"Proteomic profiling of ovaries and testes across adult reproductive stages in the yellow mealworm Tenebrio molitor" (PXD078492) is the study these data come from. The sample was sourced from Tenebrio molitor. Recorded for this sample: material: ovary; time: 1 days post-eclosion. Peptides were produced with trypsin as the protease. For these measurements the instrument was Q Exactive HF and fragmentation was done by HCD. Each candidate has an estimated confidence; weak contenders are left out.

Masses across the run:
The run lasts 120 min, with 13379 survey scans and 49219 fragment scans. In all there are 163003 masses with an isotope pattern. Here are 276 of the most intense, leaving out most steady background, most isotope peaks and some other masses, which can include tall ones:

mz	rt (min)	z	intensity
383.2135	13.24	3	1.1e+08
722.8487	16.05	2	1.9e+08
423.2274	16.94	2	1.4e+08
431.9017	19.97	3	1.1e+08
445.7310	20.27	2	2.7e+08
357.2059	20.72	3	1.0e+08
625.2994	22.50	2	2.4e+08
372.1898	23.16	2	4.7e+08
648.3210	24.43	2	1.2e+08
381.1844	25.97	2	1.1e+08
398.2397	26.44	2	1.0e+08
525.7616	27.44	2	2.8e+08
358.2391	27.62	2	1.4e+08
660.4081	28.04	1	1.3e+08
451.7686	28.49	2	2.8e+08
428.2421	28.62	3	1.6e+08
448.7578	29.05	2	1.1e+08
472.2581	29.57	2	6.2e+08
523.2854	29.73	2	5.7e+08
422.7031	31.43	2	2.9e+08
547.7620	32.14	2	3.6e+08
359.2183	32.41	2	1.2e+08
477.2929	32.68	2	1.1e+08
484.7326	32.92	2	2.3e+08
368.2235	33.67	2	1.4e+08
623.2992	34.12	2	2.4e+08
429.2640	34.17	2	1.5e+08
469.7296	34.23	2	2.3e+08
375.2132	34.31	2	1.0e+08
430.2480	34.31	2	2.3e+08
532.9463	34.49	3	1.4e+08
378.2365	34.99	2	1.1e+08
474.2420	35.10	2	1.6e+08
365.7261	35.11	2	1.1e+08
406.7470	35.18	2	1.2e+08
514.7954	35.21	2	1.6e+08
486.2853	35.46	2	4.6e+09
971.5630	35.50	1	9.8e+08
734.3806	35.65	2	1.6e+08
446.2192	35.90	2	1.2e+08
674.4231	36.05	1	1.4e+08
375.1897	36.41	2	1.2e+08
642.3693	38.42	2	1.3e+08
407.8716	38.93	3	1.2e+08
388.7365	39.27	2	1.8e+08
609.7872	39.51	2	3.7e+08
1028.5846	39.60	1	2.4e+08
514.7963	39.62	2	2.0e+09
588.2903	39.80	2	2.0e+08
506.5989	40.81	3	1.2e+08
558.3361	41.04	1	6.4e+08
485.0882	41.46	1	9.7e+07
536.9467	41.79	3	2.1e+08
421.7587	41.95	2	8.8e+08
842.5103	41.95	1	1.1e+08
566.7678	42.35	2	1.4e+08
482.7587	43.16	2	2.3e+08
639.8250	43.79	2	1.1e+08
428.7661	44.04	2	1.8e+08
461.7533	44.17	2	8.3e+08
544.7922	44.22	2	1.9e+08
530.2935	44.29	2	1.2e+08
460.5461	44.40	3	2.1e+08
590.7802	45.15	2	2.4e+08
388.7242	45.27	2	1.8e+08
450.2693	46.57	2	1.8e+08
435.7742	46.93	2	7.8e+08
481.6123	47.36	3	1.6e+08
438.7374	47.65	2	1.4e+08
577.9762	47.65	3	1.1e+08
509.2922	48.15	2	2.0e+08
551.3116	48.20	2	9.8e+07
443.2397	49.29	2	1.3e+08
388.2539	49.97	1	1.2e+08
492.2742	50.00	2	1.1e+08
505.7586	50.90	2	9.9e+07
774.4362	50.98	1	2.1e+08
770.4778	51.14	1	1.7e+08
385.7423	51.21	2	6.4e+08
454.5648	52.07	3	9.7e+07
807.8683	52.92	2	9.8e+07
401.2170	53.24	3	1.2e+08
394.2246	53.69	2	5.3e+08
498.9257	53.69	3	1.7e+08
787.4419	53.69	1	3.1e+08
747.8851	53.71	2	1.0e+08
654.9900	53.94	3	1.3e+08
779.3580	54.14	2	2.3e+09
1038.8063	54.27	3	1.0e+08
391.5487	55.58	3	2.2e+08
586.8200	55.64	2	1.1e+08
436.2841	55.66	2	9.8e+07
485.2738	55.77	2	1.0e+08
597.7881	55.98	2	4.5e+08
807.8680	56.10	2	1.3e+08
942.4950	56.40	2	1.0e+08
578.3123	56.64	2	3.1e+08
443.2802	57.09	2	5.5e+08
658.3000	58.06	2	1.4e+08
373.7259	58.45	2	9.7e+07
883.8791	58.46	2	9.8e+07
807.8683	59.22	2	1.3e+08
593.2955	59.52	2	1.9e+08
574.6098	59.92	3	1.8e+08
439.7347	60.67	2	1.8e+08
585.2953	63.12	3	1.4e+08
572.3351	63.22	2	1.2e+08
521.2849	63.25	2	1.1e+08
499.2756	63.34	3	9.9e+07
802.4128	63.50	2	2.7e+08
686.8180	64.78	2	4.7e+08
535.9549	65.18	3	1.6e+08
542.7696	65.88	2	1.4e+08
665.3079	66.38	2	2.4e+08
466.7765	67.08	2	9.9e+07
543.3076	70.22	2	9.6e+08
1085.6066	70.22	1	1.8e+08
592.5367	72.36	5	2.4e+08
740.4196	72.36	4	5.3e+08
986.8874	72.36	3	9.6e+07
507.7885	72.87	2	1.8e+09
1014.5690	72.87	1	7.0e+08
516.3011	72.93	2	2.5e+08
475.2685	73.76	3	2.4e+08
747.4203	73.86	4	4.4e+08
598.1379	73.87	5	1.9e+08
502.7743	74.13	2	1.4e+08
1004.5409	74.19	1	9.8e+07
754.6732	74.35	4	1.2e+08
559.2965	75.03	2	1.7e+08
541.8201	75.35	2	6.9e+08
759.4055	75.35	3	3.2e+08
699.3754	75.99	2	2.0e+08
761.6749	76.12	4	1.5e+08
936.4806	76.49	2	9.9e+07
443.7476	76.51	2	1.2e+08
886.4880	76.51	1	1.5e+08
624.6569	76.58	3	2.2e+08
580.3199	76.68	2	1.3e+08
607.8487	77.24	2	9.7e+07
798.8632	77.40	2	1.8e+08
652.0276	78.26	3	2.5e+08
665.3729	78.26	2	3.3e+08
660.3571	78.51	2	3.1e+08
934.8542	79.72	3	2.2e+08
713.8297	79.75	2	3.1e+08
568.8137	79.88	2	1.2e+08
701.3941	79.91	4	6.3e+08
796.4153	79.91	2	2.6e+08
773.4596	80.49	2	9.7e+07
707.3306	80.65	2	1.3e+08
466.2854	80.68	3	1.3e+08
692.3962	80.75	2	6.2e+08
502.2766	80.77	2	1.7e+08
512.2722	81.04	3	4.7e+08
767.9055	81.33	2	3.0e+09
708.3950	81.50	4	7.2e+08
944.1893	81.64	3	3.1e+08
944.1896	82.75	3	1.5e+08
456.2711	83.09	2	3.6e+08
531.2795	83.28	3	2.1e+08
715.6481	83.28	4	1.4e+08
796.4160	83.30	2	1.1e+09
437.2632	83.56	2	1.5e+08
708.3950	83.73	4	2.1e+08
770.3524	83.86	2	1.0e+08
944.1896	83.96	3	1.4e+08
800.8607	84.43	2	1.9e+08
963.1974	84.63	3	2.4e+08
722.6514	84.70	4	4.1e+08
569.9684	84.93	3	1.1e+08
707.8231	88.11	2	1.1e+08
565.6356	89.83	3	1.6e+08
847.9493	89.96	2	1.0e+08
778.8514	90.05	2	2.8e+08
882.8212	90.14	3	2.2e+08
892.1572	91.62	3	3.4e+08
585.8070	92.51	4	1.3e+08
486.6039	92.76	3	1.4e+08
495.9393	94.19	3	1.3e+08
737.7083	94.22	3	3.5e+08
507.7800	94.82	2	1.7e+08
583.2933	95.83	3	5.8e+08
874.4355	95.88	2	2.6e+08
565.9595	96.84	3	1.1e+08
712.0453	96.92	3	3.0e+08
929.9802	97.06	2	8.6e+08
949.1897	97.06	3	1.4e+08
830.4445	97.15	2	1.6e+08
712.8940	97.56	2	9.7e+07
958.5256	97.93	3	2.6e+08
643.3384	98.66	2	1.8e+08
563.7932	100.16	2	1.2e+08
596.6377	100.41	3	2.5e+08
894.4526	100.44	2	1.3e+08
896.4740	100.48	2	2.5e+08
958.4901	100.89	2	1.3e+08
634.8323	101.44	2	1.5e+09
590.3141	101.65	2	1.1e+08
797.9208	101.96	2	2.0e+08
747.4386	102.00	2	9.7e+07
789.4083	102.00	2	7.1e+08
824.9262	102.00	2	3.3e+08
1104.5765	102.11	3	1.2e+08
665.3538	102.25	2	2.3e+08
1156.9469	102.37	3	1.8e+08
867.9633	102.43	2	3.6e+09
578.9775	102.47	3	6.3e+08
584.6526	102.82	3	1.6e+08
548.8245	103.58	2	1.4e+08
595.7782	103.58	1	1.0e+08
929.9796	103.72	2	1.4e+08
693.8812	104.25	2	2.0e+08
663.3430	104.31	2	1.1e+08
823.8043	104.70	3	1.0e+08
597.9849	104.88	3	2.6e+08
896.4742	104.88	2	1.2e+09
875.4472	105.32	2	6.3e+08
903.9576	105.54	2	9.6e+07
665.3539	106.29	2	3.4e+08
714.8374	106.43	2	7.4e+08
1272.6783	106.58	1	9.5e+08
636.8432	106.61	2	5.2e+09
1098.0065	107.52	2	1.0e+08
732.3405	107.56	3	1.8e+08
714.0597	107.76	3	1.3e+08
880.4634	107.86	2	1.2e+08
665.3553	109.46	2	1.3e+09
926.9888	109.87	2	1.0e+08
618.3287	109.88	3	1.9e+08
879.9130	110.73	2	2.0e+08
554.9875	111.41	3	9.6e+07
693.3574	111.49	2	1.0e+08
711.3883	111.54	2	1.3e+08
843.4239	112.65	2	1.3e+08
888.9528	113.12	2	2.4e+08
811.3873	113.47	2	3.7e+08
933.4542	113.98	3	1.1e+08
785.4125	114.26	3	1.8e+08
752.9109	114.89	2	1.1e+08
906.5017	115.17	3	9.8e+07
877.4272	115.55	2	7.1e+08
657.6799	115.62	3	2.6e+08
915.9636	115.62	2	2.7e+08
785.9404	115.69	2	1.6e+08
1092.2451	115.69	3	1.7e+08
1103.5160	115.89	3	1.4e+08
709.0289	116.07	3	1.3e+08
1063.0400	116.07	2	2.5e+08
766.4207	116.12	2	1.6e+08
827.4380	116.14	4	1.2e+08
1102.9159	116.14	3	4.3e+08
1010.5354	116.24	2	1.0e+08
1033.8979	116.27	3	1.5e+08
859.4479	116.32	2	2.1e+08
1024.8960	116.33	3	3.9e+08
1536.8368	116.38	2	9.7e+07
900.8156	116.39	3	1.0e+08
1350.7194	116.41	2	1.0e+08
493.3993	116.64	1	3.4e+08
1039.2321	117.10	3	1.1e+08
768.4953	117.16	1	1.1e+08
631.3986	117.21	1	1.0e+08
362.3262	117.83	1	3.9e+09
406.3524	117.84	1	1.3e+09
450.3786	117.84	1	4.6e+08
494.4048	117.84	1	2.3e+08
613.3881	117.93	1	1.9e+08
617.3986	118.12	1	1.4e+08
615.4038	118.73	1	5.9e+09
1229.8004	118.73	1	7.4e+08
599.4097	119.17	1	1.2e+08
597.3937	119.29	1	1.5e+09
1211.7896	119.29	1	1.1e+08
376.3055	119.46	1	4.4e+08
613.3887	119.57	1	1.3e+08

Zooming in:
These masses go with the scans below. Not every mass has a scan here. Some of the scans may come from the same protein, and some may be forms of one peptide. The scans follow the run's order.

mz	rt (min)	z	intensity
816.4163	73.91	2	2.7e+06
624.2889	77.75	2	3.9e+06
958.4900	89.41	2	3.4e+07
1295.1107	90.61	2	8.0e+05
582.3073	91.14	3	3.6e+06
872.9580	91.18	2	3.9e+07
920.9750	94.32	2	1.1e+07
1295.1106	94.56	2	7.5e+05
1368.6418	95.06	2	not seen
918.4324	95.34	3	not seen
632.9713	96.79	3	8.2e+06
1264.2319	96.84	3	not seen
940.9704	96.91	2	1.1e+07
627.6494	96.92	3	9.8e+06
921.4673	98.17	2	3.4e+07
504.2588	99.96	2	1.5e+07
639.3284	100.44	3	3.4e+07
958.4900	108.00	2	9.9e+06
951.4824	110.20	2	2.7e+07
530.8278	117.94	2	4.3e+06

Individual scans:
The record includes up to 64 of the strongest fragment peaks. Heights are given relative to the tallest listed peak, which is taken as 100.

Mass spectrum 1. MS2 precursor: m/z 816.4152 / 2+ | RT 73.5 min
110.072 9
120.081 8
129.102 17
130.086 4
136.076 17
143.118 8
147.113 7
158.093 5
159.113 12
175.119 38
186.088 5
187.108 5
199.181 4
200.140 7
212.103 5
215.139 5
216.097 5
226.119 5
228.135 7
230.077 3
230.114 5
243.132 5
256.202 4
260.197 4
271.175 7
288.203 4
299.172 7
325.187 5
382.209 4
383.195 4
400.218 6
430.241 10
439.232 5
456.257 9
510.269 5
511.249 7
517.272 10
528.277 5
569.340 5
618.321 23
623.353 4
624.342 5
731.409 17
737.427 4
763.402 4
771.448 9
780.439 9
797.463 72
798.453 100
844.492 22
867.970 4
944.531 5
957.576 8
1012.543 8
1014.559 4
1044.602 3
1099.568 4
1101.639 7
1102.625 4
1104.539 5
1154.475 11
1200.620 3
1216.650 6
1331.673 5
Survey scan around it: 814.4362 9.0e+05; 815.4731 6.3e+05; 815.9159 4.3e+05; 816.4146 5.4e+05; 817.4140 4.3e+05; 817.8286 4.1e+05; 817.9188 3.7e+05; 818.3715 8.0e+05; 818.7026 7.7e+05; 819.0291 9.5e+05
Explained peaks: 158.093 (y1-17) | 159.113 (a2) | 175.119 (y1) | 187.108 (b2) | 430.241 (y4) | 517.272 (y5) | 618.321 (y6) | 731.409 (y7) | 844.492 (y8) | 957.576 (y9) | 1044.602 (y10) | 1101.639 (y11) | 1216.650 (y12) | 1331.673 (y13)
Matches:
- SVNDDGSILITSPTGR (confidence 99%)
Source protein: 56 kDa early-staged encapsulation-inducing protein (enp-2, Q9Y1W6)

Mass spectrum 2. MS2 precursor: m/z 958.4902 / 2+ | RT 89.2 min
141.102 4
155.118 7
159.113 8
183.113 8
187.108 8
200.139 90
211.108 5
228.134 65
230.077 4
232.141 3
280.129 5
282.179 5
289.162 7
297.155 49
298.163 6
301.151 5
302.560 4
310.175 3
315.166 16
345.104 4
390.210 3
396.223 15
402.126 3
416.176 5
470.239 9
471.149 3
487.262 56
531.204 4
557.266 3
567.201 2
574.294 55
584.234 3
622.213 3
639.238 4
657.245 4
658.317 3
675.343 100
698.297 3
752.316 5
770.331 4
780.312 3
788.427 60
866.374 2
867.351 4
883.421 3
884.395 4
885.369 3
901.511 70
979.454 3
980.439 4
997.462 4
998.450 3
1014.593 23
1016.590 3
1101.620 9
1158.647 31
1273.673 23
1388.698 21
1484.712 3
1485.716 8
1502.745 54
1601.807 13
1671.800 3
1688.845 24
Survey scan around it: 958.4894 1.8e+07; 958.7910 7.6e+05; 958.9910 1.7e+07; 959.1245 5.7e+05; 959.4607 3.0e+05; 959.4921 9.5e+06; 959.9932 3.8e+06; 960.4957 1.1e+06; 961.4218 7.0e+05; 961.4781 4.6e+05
Explained peaks: no ion series assigned
Matches: not identified

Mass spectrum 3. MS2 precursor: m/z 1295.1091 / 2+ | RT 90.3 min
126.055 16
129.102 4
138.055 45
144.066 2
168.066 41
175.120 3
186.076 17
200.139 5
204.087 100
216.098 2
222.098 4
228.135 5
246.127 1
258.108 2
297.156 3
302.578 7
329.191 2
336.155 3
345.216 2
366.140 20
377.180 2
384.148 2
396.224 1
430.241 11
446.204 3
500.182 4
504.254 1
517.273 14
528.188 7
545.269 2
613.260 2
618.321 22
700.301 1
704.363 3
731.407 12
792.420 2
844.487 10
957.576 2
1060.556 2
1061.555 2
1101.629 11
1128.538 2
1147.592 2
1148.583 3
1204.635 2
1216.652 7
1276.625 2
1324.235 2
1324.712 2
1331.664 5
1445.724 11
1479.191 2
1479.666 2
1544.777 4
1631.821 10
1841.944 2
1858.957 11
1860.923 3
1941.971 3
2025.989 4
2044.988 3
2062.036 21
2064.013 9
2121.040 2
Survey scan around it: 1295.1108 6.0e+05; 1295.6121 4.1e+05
Explained peaks: 138.055 (HexNAc fragment) | 144.066 (HexNAc fragment) | 168.066 (HexNAc-2H2O) | 175.120 (y1) | 186.076 (HexNAc-H2O) | 200.139 (a2) | 204.087 (HexNAc) | 228.135 (b2) | 297.156 (b3-18) | 366.140 (HexHexNAc) | 396.224 (b4-18) | 430.241 (y4) | 517.273 (y5) | 528.188 (Hex2HexNAc) | 618.321 (y6) | 731.407 (y7) | 844.487 (y8) | 957.576 (y9) | 1101.629 (y11) | 1216.652 (y12) | 1331.664 (y13) | 1445.724 (y14) | 1544.777 (y15) | 1631.821 (y16) | 1858.957 (Y0) | 2062.036 (Y1)
Matches:
- N[Glycan:HexNAc2Hex2]ISVNDDGSILITSPTGR (confidence 90%)
Source protein: 56 kDa early-staged encapsulation-inducing protein (enp-2, Q9Y1W6)

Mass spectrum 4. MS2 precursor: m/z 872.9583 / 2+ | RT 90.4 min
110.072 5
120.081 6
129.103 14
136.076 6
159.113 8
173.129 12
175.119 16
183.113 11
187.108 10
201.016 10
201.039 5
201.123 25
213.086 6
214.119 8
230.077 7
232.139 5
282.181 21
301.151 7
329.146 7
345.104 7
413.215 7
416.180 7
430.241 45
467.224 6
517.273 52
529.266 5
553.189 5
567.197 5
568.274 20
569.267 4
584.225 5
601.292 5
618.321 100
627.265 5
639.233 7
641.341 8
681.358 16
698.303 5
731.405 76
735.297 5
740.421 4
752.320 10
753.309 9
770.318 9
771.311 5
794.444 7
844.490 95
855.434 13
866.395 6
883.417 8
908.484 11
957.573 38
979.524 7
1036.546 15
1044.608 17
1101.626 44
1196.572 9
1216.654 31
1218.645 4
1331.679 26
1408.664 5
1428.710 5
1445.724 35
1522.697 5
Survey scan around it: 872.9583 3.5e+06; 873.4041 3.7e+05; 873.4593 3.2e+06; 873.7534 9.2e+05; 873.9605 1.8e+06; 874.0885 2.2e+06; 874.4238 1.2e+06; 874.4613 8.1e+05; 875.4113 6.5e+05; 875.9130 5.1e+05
Compared with scan 1, this peptide measures about 113.09 Da heavier. The peaks in common include that scan's y6, y7, y8, y9, y10, y11, y12 and y13.
Explained peaks: 159.113 (internal-SV-28) | 173.129 (a2) | 175.119 (y1) | 183.113 (b2-18) | 187.108 (internal-SV) | 201.123 (b2) | 214.119 (internal-VN) | 230.077 (internal-ND) | 232.139 (y2) | 282.181 (b3-18) | 301.151 (internal-SVN) | 329.146 (internal-VND) | 345.104 (internal-NDD) | 413.215 (y4-17) | 416.180 (internal-SVND) | 430.241 (y4) | 517.273 (y5) | 529.266 (b5) | 601.292 (y6-17) | 618.321 (y6) | 627.265 (b6-17) | 731.405 (y7) | 771.311 (b8-17) | 844.490 (y8) | 883.417 (b9-18) | 957.573 (y9) | 1044.608 (y10) | 1101.626 (y11) | 1216.654 (y12) | 1331.679 (y13) | 1428.710 (y14-17) | 1445.724 (y14)
Matches:
- ISVNDDGSILITSPTGR (confidence 99%)
Source protein: 56 kDa early-staged encapsulation-inducing protein (enp-2, Q9Y1W6)

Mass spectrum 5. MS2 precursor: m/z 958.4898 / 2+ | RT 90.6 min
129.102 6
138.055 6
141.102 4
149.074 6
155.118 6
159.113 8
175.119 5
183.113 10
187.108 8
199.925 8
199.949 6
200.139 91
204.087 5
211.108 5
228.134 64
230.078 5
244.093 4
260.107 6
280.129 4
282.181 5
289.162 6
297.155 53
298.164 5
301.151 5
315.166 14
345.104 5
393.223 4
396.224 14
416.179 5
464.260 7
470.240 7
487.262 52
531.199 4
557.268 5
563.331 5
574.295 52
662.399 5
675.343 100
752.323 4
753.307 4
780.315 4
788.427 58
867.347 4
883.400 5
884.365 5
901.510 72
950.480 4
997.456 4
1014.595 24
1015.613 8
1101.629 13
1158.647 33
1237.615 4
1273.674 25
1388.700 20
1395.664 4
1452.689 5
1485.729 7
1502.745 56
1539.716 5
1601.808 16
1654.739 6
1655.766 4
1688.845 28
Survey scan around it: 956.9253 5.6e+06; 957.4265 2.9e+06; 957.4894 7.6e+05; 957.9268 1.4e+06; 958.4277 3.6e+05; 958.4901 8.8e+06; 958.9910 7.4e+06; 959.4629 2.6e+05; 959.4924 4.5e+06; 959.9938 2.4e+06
Explained peaks: no ion series assigned
Matches: no confident match

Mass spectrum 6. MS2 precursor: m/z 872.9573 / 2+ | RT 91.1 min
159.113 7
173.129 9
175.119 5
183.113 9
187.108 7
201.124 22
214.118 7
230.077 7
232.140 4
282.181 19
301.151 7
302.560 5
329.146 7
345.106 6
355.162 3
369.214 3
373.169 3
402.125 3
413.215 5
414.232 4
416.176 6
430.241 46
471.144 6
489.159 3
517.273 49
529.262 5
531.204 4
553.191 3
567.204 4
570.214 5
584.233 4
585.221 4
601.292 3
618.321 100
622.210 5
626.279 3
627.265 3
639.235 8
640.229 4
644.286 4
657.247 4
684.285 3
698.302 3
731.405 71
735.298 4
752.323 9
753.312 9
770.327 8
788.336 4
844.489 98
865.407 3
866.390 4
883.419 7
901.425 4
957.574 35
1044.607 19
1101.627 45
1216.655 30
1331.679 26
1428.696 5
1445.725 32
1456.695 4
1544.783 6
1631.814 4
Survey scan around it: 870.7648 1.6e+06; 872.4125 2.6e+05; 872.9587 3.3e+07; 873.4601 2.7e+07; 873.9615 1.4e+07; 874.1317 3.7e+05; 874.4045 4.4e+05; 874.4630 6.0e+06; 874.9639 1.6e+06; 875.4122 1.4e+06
Same precursor as scan 4. Shared peaks include that scan's y7, y8, y9, y10, y11, y12, y13 and y14.
Explained peaks: 159.113 (internal-SV-28) | 173.129 (a2) | 175.119 (y1) | 183.113 (b2-18) | 187.108 (internal-SV) | 201.124 (b2) | 214.118 (internal-VN) | 230.077 (internal-ND) | 232.140 (y2) | 282.181 (b3-18) | 301.151 (internal-SVN) | 329.146 (internal-VND) | 345.106 (internal-NDD) | 373.169 (internal-DGSI) | 402.125 (internal-NDDG) | 413.215 (y4-17) | 414.232 (b4) | 416.176 (internal-SVND) | 430.241 (y4) | 517.273 (y5) | 529.262 (b5) | 601.292 (y6-17) | 618.321 (y6) | 626.279 (b6-18) | 627.265 (b6-17) | 644.286 (b6) | 684.285 (b7-17) | 731.405 (y7) | 770.327 (b8-18) | 788.336 (b8) | 844.489 (y8) | 883.419 (b9-18) | 901.425 (b9) | 957.574 (y9) | 1044.607 (y10) | 1101.627 (y11) | 1216.655 (y12) | 1331.679 (y13) | 1428.696 (y14-17) | 1445.725 (y14) | 1544.783 (y15) | 1631.814 (y16)
Matches:
- ISVNDDGSILITSPTGR (confidence 99%)
Source protein: 56 kDa early-staged encapsulation-inducing protein (enp-2, Q9Y1W6)

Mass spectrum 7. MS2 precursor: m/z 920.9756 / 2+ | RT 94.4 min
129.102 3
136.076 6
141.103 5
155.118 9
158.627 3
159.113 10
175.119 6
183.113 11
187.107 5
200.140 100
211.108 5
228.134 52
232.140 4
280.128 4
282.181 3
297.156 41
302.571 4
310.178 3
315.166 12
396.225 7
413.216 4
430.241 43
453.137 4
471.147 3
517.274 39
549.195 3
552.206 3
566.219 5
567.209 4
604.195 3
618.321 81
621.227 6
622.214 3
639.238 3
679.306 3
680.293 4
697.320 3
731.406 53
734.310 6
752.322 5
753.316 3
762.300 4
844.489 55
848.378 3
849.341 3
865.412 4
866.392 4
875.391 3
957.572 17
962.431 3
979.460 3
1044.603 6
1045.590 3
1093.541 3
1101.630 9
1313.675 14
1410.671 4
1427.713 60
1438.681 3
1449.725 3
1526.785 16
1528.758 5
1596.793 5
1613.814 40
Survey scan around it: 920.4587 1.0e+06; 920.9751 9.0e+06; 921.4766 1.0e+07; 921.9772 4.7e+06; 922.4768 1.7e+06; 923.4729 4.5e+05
Explained peaks: 159.113 (internal-SV-28) | 175.119 (y1) | 187.107 (internal-SV) | 200.140 (a2) | 211.108 (b2-17) | 228.134 (b2) | 232.140 (y2) | 297.156 (b3-18) | 315.166 (b3) | 396.225 (b4-18) | 413.216 (y4-17) | 430.241 (y4) | 517.274 (y5) | 618.321 (y6) | 731.406 (y7) | 844.489 (y8) | 957.572 (y9) | 1044.603 (y10) | 1101.630 (y11) | 1313.675 (y13) | 1427.713 (y14) | 1526.785 (y15) | 1596.793 (y16-17) | 1613.814 (y16)
Matches:
- NISVNDD[Dehydrated]GSILITSPTGR (confidence 45%)
- NISVND[Dehydrated]DGSILITSPTGR (confidence 45%)
Source protein: 56 kDa early-staged encapsulation-inducing protein (enp-2, Q9Y1W6)

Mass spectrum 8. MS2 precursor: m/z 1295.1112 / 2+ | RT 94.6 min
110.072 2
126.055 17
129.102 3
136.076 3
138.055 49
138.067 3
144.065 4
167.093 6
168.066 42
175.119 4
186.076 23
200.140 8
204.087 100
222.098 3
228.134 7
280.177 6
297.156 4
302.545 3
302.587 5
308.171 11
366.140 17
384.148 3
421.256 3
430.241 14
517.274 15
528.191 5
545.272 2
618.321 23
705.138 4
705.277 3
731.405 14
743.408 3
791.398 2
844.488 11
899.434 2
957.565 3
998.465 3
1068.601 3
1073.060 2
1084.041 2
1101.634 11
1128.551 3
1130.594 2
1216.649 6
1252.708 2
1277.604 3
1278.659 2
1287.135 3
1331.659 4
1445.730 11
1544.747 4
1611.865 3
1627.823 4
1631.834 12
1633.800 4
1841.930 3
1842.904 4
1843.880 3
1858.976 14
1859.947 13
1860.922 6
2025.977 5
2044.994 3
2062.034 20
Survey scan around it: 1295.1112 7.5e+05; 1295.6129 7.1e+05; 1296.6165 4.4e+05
Explained peaks: 138.055 (HexNAc fragment) | 144.065 (HexNAc fragment) | 168.066 (HexNAc-2H2O) | 175.119 (y1) | 186.076 (HexNAc-H2O) | 200.140 (a2) | 204.087 (HexNAc) | 228.134 (b2) | 297.156 (b3-18) | 366.140 (HexHexNAc) | 430.241 (y4) | 517.274 (y5) | 528.191 (Hex2HexNAc) | 618.321 (y6) | 731.405 (y7) | 844.488 (y8) | 957.565 (y9) | 1101.634 (y11) | 1128.551 (b11) | 1216.649 (y12) | 1445.730 (y14) | 1627.823 (b16) | 1631.834 (y16) | 1858.976 (Y0) | 2062.034 (Y1)
Matches:
- N[Glycan:HexNAc2Hex2]ISVNDDGSILITSPTGR (confidence 90%)
Source protein: 56 kDa early-staged encapsulation-inducing protein (enp-2, Q9Y1W6)

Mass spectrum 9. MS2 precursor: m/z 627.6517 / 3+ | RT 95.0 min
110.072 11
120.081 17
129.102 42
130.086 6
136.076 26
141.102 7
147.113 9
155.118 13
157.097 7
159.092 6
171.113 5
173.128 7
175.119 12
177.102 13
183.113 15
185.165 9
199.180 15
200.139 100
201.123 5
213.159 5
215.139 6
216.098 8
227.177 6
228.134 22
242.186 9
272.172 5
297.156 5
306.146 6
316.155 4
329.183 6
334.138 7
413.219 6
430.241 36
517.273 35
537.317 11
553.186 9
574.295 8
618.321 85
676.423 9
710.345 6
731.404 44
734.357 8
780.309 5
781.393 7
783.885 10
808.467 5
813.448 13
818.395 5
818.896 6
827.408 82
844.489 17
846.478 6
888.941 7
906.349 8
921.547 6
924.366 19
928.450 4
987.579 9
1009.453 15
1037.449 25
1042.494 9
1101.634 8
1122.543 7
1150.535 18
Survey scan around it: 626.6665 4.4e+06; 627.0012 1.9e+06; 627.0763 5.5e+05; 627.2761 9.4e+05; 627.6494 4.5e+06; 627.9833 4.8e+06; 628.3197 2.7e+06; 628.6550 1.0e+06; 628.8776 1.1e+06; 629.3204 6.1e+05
Relative to scan 4, the neutral mass is about 136.03 Da heavier. Recurring here: scan 4's y1, y4, y5, y6, y7, y8 and y11.
Explained peaks: 173.128 (internal-IS-28) | 175.119 (y1) | 183.113 (internal-IS-18) | 199.180 (internal-IL-28) | 200.139 (a2) | 201.123 (internal-IS) | 215.139 (internal-IT) | 227.177 (internal-IL) | 228.134 (b2) | 297.156 (b3-18) | 413.219 (y4-17) | 430.241 (y4) | 517.273 (y5) | 618.321 (y6) | 731.404 (y7) | 734.357 (y14^2) | 780.309 (b7) | 783.885 (y15^2) | 818.395 (y16-18^2) | 818.896 (y16-17^2) | 827.408 (y16^2) | 844.489 (y8) | 906.349 (b9-18) | 924.366 (b9) | 1009.453 (a10) | 1037.449 (b10) | 1101.634 (y11) | 1122.543 (a11) | 1150.535 (b11)
Matches:
- NISVNDDGSILITSPTGR and a sodium ion in place of a proton (+21.982 Da), position not fixed by the fragments (confidence 90%)
Source protein: 56 kDa early-staged encapsulation-inducing protein (enp-2, Q9Y1W6)

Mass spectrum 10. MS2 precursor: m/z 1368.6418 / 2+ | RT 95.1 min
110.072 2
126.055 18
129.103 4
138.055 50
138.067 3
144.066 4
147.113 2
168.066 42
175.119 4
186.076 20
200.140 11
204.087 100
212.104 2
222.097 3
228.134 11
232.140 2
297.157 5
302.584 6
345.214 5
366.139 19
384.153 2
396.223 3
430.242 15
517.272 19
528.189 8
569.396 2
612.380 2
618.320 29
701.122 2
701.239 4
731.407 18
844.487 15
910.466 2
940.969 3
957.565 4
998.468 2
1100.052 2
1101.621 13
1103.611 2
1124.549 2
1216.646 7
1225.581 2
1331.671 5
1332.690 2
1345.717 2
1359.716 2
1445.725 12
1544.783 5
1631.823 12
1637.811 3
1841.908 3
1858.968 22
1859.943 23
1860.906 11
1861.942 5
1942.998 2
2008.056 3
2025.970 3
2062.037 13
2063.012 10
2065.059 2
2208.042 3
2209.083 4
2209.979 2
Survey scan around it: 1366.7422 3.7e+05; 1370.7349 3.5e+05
Explained peaks: 138.055 (HexNAc fragment) | 144.066 (HexNAc fragment) | 168.066 (HexNAc-2H2O) | 175.119 (y1) | 186.076 (HexNAc-H2O) | 200.140 (a2) | 204.087 (HexNAc) | 228.134 (b2) | 232.140 (y2) | 297.157 (b3-18) | 366.139 (HexHexNAc) | 396.223 (b4-18) | 430.242 (y4) | 517.272 (y5) | 528.189 (Hex2HexNAc) | 618.320 (y6) | 731.407 (y7) | 844.487 (y8) | 957.565 (y9) | 1101.621 (y11) | 1216.646 (y12) | 1331.671 (y13) | 1445.725 (y14) | 1544.783 (y15) | 1631.823 (y16) | 1858.968 (Y0) | 2062.037 (Y1)
Matches:
- NISVNDDGSILITSPTGR carrying about 876 Da of N-glycan of unsettled composition, taking the precursor as the M+1 isotope peak (confidence 90%)
Source protein: 56 kDa early-staged encapsulation-inducing protein (enp-2, Q9Y1W6)

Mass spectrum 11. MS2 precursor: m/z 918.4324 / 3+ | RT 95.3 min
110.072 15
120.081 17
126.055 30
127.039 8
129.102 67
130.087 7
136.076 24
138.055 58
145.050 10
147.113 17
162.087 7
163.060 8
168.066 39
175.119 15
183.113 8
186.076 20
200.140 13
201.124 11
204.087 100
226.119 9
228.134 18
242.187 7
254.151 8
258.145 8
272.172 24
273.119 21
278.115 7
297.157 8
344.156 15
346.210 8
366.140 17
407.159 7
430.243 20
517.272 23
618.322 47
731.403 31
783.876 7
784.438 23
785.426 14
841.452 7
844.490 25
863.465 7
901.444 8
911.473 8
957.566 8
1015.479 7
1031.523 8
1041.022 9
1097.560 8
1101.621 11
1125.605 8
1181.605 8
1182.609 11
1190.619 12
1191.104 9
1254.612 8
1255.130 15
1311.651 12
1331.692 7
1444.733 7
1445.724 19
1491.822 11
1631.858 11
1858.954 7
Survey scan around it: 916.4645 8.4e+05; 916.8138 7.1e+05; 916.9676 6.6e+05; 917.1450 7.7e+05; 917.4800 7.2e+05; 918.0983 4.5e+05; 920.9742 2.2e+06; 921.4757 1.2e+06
Explained peaks: 138.055 (HexNAc fragment) | 168.066 (HexNAc-2H2O) | 175.119 (y1) | 183.113 (internal-IS-18) | 186.076 (HexNAc-H2O) | 200.140 (a2) | 201.124 (internal-IS) | 204.087 (HexNAc) | 228.134 (b2) | 258.145 (internal-GSI) | 297.157 (b3-18) | 366.140 (HexHexNAc) | 430.243 (y4) | 517.272 (y5) | 618.322 (y6) | 731.403 (y7) | 844.490 (y8) | 957.566 (y9) | 1015.479 (b10) | 1031.523 (Y1^2) | 1101.621 (y11) | 1331.692 (y13) | 1445.724 (y14) | 1858.954 (Y0)
Matches:
- NISVNDDGSILITSPTGR with an N-glycan of about 892 Da, composition not settled, taking the precursor as the M+2 isotope peak (confidence 90%)
Source protein: 56 kDa early-staged encapsulation-inducing protein (enp-2, Q9Y1W6)

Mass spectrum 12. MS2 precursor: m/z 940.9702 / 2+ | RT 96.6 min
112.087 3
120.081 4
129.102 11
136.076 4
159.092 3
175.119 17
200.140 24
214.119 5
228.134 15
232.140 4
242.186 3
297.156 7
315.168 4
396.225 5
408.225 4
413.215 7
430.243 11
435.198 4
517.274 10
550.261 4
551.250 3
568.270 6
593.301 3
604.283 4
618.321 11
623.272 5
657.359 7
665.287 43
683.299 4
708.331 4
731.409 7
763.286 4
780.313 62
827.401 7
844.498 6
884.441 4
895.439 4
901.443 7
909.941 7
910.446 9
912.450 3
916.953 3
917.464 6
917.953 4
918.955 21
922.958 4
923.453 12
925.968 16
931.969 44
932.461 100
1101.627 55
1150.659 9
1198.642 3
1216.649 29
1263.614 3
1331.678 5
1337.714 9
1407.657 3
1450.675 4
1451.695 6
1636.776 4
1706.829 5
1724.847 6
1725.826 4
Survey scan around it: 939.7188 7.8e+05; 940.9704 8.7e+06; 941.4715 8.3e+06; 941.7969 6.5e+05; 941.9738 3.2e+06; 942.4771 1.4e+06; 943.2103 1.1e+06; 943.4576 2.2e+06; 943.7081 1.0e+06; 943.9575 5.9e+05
Explained peaks: no ion series assigned
Matches: no reliable match

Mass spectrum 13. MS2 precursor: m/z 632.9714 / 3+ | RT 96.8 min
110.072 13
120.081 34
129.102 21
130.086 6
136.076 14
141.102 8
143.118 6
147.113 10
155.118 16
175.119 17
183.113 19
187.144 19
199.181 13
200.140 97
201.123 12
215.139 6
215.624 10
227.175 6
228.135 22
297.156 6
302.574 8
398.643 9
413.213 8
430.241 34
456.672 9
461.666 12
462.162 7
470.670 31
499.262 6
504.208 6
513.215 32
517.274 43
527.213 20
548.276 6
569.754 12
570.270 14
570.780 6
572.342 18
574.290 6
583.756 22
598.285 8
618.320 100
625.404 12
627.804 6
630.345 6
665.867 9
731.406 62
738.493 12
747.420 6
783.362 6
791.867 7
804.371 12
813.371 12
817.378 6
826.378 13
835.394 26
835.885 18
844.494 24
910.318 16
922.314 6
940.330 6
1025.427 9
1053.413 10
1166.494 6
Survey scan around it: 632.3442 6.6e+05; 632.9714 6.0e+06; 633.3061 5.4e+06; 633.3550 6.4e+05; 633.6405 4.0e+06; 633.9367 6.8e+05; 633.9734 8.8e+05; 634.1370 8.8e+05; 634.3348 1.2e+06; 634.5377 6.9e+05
Against scan 9, this peptide measures about 15.96 Da heavier. Recurring here: scan 9's b2, y1, y4, y5, y6, y7 and y8. Moved by the same mass, divided by the ion's charge: scan 9's b9 to 940.330, b10 to 1053.413, b11 to 1166.494, y15^2 to 791.867, y16^2 to 835.394.
Explained peaks: 175.119 (y1) | 183.113 (internal-IS-18) | 187.144 (internal-IT-28) | 199.181 (internal-IL-28) | 200.140 (a2) | 201.123 (internal-IS) | 215.139 (internal-IT) | 215.624 (y4^2) | 227.175 (internal-IL) | 228.135 (b2) | 297.156 (b3-18) | 413.213 (y4-17) | 430.241 (y4) | 499.262 (y5-18) | 517.274 (y5) | 618.320 (y6) | 627.804 (y12^2) | 731.406 (y7) | 783.362 (y15-17^2) | 791.867 (y15^2) | 826.378 (y16-18^2) | 835.394 (y16^2) | 844.494 (y8) | 922.314 (b9-18) | 940.330 (b9) | 1025.427 (a10) | 1053.413 (b10) | 1166.494 (b11)
Matches:
- NISVNDDGSILITSPTGR and a calcium ion in place of two protons (+37.947 Da), position not fixed by the fragments (confidence 90%)
Source protein: 56 kDa early-staged encapsulation-inducing protein (enp-2, Q9Y1W6)

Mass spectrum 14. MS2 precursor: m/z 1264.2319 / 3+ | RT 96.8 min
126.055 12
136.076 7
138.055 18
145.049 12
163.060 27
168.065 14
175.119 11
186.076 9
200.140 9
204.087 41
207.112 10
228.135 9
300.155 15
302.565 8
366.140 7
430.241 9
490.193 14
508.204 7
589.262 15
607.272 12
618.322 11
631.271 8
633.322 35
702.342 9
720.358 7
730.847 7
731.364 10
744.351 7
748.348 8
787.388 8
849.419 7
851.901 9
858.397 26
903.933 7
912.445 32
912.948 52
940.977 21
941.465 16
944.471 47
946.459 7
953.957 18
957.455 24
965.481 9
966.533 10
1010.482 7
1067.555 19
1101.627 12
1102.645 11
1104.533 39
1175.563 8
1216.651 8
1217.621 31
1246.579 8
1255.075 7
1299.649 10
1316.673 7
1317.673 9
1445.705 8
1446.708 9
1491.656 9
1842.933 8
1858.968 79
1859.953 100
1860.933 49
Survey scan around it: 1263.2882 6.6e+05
Explained peaks: no ion series assigned
Matches: no reliable match

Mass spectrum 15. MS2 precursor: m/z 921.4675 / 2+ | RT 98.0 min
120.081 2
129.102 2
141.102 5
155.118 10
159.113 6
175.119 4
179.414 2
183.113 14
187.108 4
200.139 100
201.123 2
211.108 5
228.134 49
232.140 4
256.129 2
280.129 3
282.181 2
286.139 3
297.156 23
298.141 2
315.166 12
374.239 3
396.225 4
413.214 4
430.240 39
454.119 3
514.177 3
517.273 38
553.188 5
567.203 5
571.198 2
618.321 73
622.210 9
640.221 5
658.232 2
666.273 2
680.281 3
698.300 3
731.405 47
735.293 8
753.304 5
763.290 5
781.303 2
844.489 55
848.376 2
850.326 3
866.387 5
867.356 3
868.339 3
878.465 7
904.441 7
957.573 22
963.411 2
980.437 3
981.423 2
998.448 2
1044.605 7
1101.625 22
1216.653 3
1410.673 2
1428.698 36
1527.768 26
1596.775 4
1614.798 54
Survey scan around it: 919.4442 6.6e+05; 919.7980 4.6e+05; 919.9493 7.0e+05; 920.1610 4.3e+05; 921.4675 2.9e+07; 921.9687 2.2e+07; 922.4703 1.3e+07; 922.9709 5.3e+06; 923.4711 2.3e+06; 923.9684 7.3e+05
Relative to scan 9, the neutral mass is about 39.01 Da lighter. Recurring here: that scan's b2, y1, y4, y5, y6, y7, y8 and y11. Moved by the same mass: scan 9's b10 to 998.448.
Explained peaks: 159.113 (internal-SV-28) | 175.119 (y1) | 183.113 (internal-IS-18) | 187.108 (internal-SV) | 200.139 (a2) | 201.123 (internal-IS) | 211.108 (b2-17) | 228.134 (b2) | 232.140 (y2) | 256.129 (internal-PTG) | 286.139 (internal-TSP) | 297.156 (b3-18) | 298.141 (b3-17) | 315.166 (b3) | 396.225 (b4-18) | 413.214 (y4-17) | 430.240 (y4) | 517.273 (y5) | 618.321 (y6) | 731.405 (y7) | 781.303 (b8-17) | 844.489 (y8) | 867.356 (b9-18) | 868.339 (b9-17) | 957.573 (y9) | 980.437 (b10-18) | 981.423 (b10-17) | 998.448 (b10) | 1044.605 (y10) | 1101.625 (y11) | 1216.653 (y12) | 1410.673 (y14-18) | 1428.698 (y14) | 1527.768 (y15) | 1596.775 (y16-18) | 1614.798 (y16)
Matches:
- NISVN[Ammonia-loss]DDGSILITSPTGR (confidence 75%)
Source protein: 56 kDa early-staged encapsulation-inducing protein (enp-2, Q9Y1W6), if the peptide is right

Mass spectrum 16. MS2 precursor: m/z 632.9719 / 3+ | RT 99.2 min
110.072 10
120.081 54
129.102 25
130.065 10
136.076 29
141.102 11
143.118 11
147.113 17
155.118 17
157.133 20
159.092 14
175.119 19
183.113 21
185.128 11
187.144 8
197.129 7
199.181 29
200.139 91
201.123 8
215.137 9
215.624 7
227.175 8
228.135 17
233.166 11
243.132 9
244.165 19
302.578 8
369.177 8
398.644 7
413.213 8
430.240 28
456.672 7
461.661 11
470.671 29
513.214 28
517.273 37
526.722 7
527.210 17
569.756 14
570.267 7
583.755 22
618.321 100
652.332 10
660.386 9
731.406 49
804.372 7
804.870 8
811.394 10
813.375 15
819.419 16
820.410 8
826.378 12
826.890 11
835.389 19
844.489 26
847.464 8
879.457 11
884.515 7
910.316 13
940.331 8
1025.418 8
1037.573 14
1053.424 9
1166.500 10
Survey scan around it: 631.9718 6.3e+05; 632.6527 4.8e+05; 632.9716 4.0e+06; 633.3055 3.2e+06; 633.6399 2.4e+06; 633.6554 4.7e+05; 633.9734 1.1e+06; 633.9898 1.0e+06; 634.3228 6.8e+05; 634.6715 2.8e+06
Explained peaks: 175.119 (y1) | 183.113 (internal-IS-18) | 199.181 (internal-IL-28) | 200.139 (a2) | 201.123 (internal-IS) | 215.624 (y4^2) | 227.175 (internal-IL) | 228.135 (b2) | 413.213 (y4-17) | 430.240 (y4) | 517.273 (y5) | 618.321 (y6) | 731.406 (y7) | 826.378 (y16-18^2) | 835.389 (y16^2) | 844.489 (y8) | 940.331 (b9) | 1025.418 (a10) | 1053.424 (b10) | 1166.500 (b11)
Matches:
- NISVNDDGSILITSPTGR + a calcium ion in place of two protons (+37.947 Da) (site open) (confidence 40%)
Source protein: 56 kDa early-staged encapsulation-inducing protein (enp-2, Q9Y1W6), if the peptide is right

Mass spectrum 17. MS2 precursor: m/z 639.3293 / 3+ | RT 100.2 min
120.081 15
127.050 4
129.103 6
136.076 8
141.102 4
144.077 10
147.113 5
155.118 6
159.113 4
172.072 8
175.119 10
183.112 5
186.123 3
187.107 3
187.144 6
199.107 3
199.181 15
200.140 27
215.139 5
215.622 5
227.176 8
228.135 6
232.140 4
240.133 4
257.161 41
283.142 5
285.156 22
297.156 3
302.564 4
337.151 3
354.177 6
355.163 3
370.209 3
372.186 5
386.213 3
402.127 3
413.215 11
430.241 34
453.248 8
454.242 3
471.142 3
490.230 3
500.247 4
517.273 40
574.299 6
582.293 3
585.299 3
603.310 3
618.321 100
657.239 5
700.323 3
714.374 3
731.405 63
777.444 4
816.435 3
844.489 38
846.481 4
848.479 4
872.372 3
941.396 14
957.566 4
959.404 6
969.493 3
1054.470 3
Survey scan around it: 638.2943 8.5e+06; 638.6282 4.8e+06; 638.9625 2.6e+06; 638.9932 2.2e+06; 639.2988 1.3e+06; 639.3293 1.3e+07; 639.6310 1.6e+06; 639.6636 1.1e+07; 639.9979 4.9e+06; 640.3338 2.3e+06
Compared with scan 13, the neutral mass is about 19.07 Da heavier. Shared peaks include that scan's y1, y4, y4^2, y5, y6, y7 and y8. Shifted by that mass: scan 13's b9 to 959.404.
Explained peaks: 144.077 (a1) | 159.113 (internal-SV-28) | 172.072 (b1) | 175.119 (y1) | 187.107 (internal-SV) | 187.144 (internal-IT-28) | 199.107 (internal-PT) | 199.181 (internal-IL-28) | 215.139 (internal-IT) | 215.622 (y4^2) | 227.176 (internal-IL) | 232.140 (y2) | 257.161 (a2) | 285.156 (b2) | 354.177 (b3-18) | 355.163 (b3-17) | 372.186 (b3) | 402.127 (internal-NDDG) | 413.215 (y4-17) | 430.241 (y4) | 453.248 (b4-18) | 500.247 (y5-17) | 517.273 (y5) | 585.299 (b5) | 618.321 (y6) | 700.323 (b6) | 714.374 (y7-17) | 731.405 (y7) | 844.489 (y8) | 872.372 (b8) | 941.396 (b9-18) | 957.566 (y9) | 959.404 (b9) | 1054.470 (b10-18)
Matches:
- [Carbamidomethyl]-NISVNDDGSILITSPTGR (confidence 90%)
Source protein: 56 kDa early-staged encapsulation-inducing protein (enp-2, Q9Y1W6)

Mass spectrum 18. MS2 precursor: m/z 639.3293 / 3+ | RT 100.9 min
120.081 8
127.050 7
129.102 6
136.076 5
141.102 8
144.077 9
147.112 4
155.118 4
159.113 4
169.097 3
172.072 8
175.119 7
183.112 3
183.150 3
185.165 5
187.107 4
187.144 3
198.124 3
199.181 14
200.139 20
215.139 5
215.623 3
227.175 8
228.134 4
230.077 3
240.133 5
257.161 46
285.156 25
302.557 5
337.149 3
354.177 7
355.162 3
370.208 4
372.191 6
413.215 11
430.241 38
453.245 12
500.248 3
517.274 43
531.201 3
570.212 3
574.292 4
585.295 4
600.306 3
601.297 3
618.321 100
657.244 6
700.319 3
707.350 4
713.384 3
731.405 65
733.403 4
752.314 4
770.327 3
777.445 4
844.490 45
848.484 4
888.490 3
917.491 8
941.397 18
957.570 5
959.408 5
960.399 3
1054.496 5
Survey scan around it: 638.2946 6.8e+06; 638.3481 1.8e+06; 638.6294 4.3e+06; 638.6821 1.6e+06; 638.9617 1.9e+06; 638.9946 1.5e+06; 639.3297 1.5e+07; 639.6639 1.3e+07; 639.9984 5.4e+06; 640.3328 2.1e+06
Same precursor as scan 17. Shared peaks include scan 17's y1, y4, y4^2, y5, y6, y7, y8 and y9.
Explained peaks: 144.077 (a1) | 159.113 (internal-SV-28) | 169.097 (internal-SV-18) | 172.072 (b1) | 175.119 (y1) | 187.107 (internal-SV) | 187.144 (internal-IT-28) | 199.181 (internal-IL-28) | 215.139 (internal-IT) | 215.623 (y4^2) | 227.175 (internal-IL) | 230.077 (internal-ND) | 257.161 (a2) | 285.156 (b2) | 354.177 (b3-18) | 355.162 (b3-17) | 372.191 (b3) | 413.215 (y4-17) | 430.241 (y4) | 453.245 (b4-18) | 500.248 (y5-17) | 517.274 (y5) | 585.295 (b5) | 600.306 (y6-18) | 601.297 (y6-17) | 618.321 (y6) | 700.319 (b6) | 731.405 (y7) | 844.490 (y8) | 941.397 (b9-18) | 957.570 (y9) | 959.408 (b9)
Matches:
- [Carbamidomethyl]-NISVNDDGSILITSPTGR (confidence 90%)
Source protein: 56 kDa early-staged encapsulation-inducing protein (enp-2, Q9Y1W6)

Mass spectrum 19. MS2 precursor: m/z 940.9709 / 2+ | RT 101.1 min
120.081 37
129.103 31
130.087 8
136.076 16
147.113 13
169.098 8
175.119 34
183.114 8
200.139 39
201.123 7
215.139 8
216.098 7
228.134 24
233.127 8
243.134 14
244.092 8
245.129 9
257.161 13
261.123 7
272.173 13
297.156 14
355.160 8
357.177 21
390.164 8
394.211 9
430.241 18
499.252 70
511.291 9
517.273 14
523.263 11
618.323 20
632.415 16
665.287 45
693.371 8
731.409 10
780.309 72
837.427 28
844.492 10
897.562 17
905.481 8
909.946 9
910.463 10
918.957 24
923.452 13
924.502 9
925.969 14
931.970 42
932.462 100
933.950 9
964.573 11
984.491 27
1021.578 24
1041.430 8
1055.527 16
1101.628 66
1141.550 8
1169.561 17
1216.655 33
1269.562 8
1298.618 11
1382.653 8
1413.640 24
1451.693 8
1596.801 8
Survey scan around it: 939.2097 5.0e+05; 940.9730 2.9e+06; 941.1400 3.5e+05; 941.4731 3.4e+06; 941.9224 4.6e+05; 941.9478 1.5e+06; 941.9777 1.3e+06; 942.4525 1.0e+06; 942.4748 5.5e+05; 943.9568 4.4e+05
Same neutral mass as scan 9, at another charge, but 6 min later. Shared peaks include scan 9's b7, y1, y4, y5, y6, y7, y8 and y11.
Explained peaks: 175.119 (y1) | 183.114 (internal-IS-18) | 200.139 (a2) | 201.123 (internal-IS) | 215.139 (internal-IT) | 228.134 (b2) | 297.156 (b3-18) | 430.241 (y4) | 517.273 (y5) | 618.323 (y6) | 665.287 (b6) | 731.409 (y7) | 780.309 (b7) | 844.492 (y8) | 931.970 (p-18^2) | 932.462 (p-17^2) | 1101.628 (y11) | 1216.655 (y12) | 1451.693 (b14)
Matches:
- NISVNDDGSILITSPTGR and a sodium ion in place of a proton (+21.982 Da), position not fixed by the fragments (confidence 90%)
Source protein: 56 kDa early-staged encapsulation-inducing protein (enp-2, Q9Y1W6)

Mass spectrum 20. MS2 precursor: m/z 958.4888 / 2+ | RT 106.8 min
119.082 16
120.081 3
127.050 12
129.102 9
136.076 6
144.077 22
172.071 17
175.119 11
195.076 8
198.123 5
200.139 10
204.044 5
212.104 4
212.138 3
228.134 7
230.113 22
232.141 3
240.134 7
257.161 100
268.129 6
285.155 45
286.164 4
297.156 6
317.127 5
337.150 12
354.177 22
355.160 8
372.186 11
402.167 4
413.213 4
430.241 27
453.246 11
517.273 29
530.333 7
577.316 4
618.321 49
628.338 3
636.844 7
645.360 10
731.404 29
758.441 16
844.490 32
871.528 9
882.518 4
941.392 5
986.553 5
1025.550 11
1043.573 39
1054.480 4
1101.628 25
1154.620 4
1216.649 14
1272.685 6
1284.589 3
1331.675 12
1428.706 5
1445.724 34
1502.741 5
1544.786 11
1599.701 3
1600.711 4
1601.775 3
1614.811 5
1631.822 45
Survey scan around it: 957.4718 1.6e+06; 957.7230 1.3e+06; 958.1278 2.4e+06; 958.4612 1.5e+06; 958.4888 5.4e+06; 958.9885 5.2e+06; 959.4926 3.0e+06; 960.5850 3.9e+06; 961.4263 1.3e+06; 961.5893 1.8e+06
Same neutral mass as scan 17, in a different charge state, but 7 min later. Shared peaks include scan 17's b3, y1, y2, y4, y5, y6, y7 and y8.
Explained peaks: 144.077 (a1) | 172.071 (b1) | 175.119 (y1) | 232.141 (y2) | 257.161 (a2) | 268.129 (b2-17) | 285.155 (b2) | 354.177 (b3-18) | 355.160 (b3-17) | 372.186 (b3) | 413.213 (y4-17) | 430.241 (y4) | 453.246 (b4-18) | 517.273 (y5) | 618.321 (y6) | 731.404 (y7) | 844.490 (y8) | 941.392 (b9-18) | 1054.480 (b10-18) | 1101.628 (y11) | 1216.649 (y12) | 1331.675 (y13) | 1428.706 (y14-17) | 1445.724 (y14) | 1544.786 (y15) | 1631.822 (y16)
Matches:
- [Carbamidomethyl]-NISVNDDGSILITSPTGR (confidence 85%)
Source protein: 56 kDa early-staged encapsulation-inducing protein (enp-2, Q9Y1W6)

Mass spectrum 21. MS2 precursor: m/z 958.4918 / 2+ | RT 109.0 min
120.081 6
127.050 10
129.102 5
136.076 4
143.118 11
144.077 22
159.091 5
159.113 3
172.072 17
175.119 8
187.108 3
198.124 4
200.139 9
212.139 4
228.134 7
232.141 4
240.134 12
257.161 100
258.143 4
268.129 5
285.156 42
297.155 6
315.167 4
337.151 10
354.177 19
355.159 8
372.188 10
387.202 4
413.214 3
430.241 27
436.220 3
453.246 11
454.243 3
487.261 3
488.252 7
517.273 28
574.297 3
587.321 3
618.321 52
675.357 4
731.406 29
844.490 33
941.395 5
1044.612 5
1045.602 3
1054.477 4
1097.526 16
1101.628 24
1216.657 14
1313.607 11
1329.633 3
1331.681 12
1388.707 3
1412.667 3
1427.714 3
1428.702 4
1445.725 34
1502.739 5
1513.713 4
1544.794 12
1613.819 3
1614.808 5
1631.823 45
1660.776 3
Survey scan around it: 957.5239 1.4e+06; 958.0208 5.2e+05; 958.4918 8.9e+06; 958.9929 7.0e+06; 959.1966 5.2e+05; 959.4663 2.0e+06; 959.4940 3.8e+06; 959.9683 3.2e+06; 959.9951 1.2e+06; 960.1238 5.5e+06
Same neutral mass as scan 17, at another charge, but 9 min later. Shared peaks include that scan's b3, y1, y2, y4, y5, y6, y7 and y8.
Explained peaks: 144.077 (a1) | 159.113 (internal-SV-28) | 172.072 (b1) | 175.119 (y1) | 187.108 (internal-SV) | 232.141 (y2) | 257.161 (a2) | 268.129 (b2-17) | 285.156 (b2) | 354.177 (b3-18) | 355.159 (b3-17) | 372.188 (b3) | 413.214 (y4-17) | 430.241 (y4) | 453.246 (b4-18) | 517.273 (y5) | 618.321 (y6) | 731.406 (y7) | 844.490 (y8) | 941.395 (b9-18) | 1044.612 (y10) | 1054.477 (b10-18) | 1101.628 (y11) | 1216.657 (y12) | 1331.681 (y13) | 1427.714 (y14-18) | 1428.702 (y14-17) | 1445.725 (y14) | 1544.794 (y15) | 1613.819 (y16-18) | 1614.808 (y16-17) | 1631.823 (y16)
Matches:
- [Carbamidomethyl]-NISVNDDGSILITSPTGR (confidence 80%)
Source protein: 56 kDa early-staged encapsulation-inducing protein (enp-2, Q9Y1W6), if the peptide is right

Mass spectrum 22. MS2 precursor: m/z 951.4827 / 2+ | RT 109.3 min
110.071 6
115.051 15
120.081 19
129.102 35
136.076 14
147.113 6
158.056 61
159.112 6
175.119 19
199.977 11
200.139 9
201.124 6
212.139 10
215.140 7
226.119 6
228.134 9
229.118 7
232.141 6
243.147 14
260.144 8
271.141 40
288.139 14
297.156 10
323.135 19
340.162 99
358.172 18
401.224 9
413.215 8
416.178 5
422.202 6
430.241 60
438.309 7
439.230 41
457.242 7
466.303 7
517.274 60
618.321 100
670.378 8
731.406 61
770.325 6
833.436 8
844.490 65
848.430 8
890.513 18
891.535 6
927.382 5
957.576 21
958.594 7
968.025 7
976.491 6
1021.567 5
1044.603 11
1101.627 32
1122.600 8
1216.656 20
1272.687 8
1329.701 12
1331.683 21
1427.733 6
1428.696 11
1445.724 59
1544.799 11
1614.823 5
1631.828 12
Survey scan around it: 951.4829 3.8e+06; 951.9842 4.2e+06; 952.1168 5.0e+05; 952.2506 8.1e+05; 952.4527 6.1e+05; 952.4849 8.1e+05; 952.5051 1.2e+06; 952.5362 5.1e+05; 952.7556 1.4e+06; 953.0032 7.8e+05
Against scan 20, this peptide measures about 14.01 Da lighter. Shared peaks include scan 20's y7, y8, y11, y12, y13, y14, y15 and y16. Moved by the same mass: that scan's b1 to 158.056, b2 to 271.141, b3 to 358.172.
Explained peaks: 158.056 (b1) | 175.119 (y1) | 201.124 (internal-IS) | 215.140 (internal-IT) | 232.141 (y2) | 243.147 (a2) | 271.141 (b2) | 340.162 (b3-18) | 358.172 (b3) | 413.215 (y4-17) | 416.178 (internal-SVND) | 430.241 (y4) | 439.230 (b4-18) | 457.242 (b4) | 517.274 (y5) | 618.321 (y6) | 731.406 (y7) | 844.490 (y8) | 927.382 (b9-18) | 957.576 (y9) | 1044.603 (y10) | 1101.627 (y11) | 1216.656 (y12) | 1331.683 (y13) | 1428.696 (y14-17) | 1445.724 (y14) | 1544.799 (y15) | 1631.828 (y16)
Matches:
- [Carbamyl]-NISVNDDGSILITSPTGR (confidence 90%)
Source protein: 56 kDa early-staged encapsulation-inducing protein (enp-2, Q9Y1W6)

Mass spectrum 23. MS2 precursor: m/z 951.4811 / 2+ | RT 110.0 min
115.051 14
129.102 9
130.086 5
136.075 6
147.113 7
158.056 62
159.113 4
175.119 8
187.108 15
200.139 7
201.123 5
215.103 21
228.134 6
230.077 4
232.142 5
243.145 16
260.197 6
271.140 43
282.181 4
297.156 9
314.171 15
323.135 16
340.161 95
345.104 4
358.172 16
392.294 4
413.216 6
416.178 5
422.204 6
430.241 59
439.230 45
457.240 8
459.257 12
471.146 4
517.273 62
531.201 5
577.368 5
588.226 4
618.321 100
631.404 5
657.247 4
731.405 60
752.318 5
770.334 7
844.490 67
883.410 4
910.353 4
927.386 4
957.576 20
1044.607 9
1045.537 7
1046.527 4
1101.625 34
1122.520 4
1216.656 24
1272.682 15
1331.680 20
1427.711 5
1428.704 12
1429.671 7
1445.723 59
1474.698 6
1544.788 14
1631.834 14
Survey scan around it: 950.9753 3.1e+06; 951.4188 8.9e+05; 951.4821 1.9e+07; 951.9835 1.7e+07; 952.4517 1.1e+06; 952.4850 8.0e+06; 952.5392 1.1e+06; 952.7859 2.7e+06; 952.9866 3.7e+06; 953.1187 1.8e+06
Same precursor as scan 22. Shared peaks include scan 22's y9, y10, y11, y12, y13, y14, y15 and y16.
Explained peaks: 158.056 (b1) | 159.113 (internal-SV-28) | 175.119 (y1) | 187.108 (internal-SV) | 201.123 (internal-IS) | 230.077 (internal-ND) | 232.142 (y2) | 243.145 (a2) | 271.140 (b2) | 340.161 (b3-18) | 345.104 (internal-NDD) | 358.172 (b3) | 413.216 (y4-17) | 416.178 (internal-SVND) | 430.241 (y4) | 439.230 (b4-18) | 457.240 (b4) | 517.273 (y5) | 618.321 (y6) | 731.405 (y7) | 844.490 (y8) | 927.386 (b9-18) | 957.576 (y9) | 1044.607 (y10) | 1101.625 (y11) | 1216.656 (y12) | 1331.680 (y13) | 1427.711 (y14-18) | 1428.704 (y14-17) | 1445.723 (y14) | 1544.788 (y15) | 1631.834 (y16)
Matches:
- [Carbamyl]-NISVNDDGSILITSPTGR (confidence 90%)
Source protein: 56 kDa early-staged encapsulation-inducing protein (enp-2, Q9Y1W6)

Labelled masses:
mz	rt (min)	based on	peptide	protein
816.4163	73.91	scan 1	SVNDDGSILITSPTGR	enp-2
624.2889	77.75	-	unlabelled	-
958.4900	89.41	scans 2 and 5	unlabelled	-
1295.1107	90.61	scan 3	N[Glycan:HexNAc2Hex2]ISVNDDGSILITSPTGR	enp-2
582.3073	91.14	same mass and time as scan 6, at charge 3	ISVNDDGSILITSPTGR	enp-2
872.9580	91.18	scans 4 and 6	ISVNDDGSILITSPTGR	enp-2
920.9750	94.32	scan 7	NISVNDD[Dehydrated]GSILITSPTGR (site uncertain)	enp-2
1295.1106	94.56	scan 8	N[Glycan:HexNAc2Hex2]ISVNDDGSILITSPTGR	enp-2
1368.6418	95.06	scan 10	NISVNDDGSILITSPTGR, glycosylated (about 876 Da of glycan, composition uncertain), taking the precursor as the M+1 isotope peak	enp-2
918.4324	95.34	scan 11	NISVNDDGSILITSPTGR with an N-glycan of about 892 Da, composition not settled, taking the precursor as the M+2 isotope peak	enp-2
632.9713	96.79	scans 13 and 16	NISVNDDGSILITSPTGR, carrying a calcium ion in place of two protons (+37.947 Da) at an undetermined site	enp-2
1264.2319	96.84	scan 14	unlabelled	-
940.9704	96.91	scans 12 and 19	NISVNDDGSILITSPTGR + a sodium ion in place of a proton (+21.982 Da) (site open)	enp-2
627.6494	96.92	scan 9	NISVNDDGSILITSPTGR plus a sodium ion in place of a proton (+21.982 Da), site not determined	enp-2
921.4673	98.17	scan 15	NISVN[Ammonia-loss]DDGSILITSPTGR (uncertain)	enp-2, if the peptide is right
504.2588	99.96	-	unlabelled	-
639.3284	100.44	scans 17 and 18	[Carbamidomethyl]-NISVNDDGSILITSPTGR	enp-2
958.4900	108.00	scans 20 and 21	[Carbamidomethyl]-NISVNDDGSILITSPTGR	enp-2
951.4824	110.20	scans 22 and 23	[Carbamyl]-NISVNDDGSILITSPTGR	enp-2
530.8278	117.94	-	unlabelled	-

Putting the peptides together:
- Scans 1, 3, 4, 6, 7, 8, 9, 10, 11, 13, 17, 18, 19, 20, 22 and 23: 3 peptides of 56 kDa early-staged encapsulation-inducing protein (enp-2, Q9Y1W6). These scans cover residues 23-40 of its 579 residues. Scans 15, 16 and 21 may belong here too.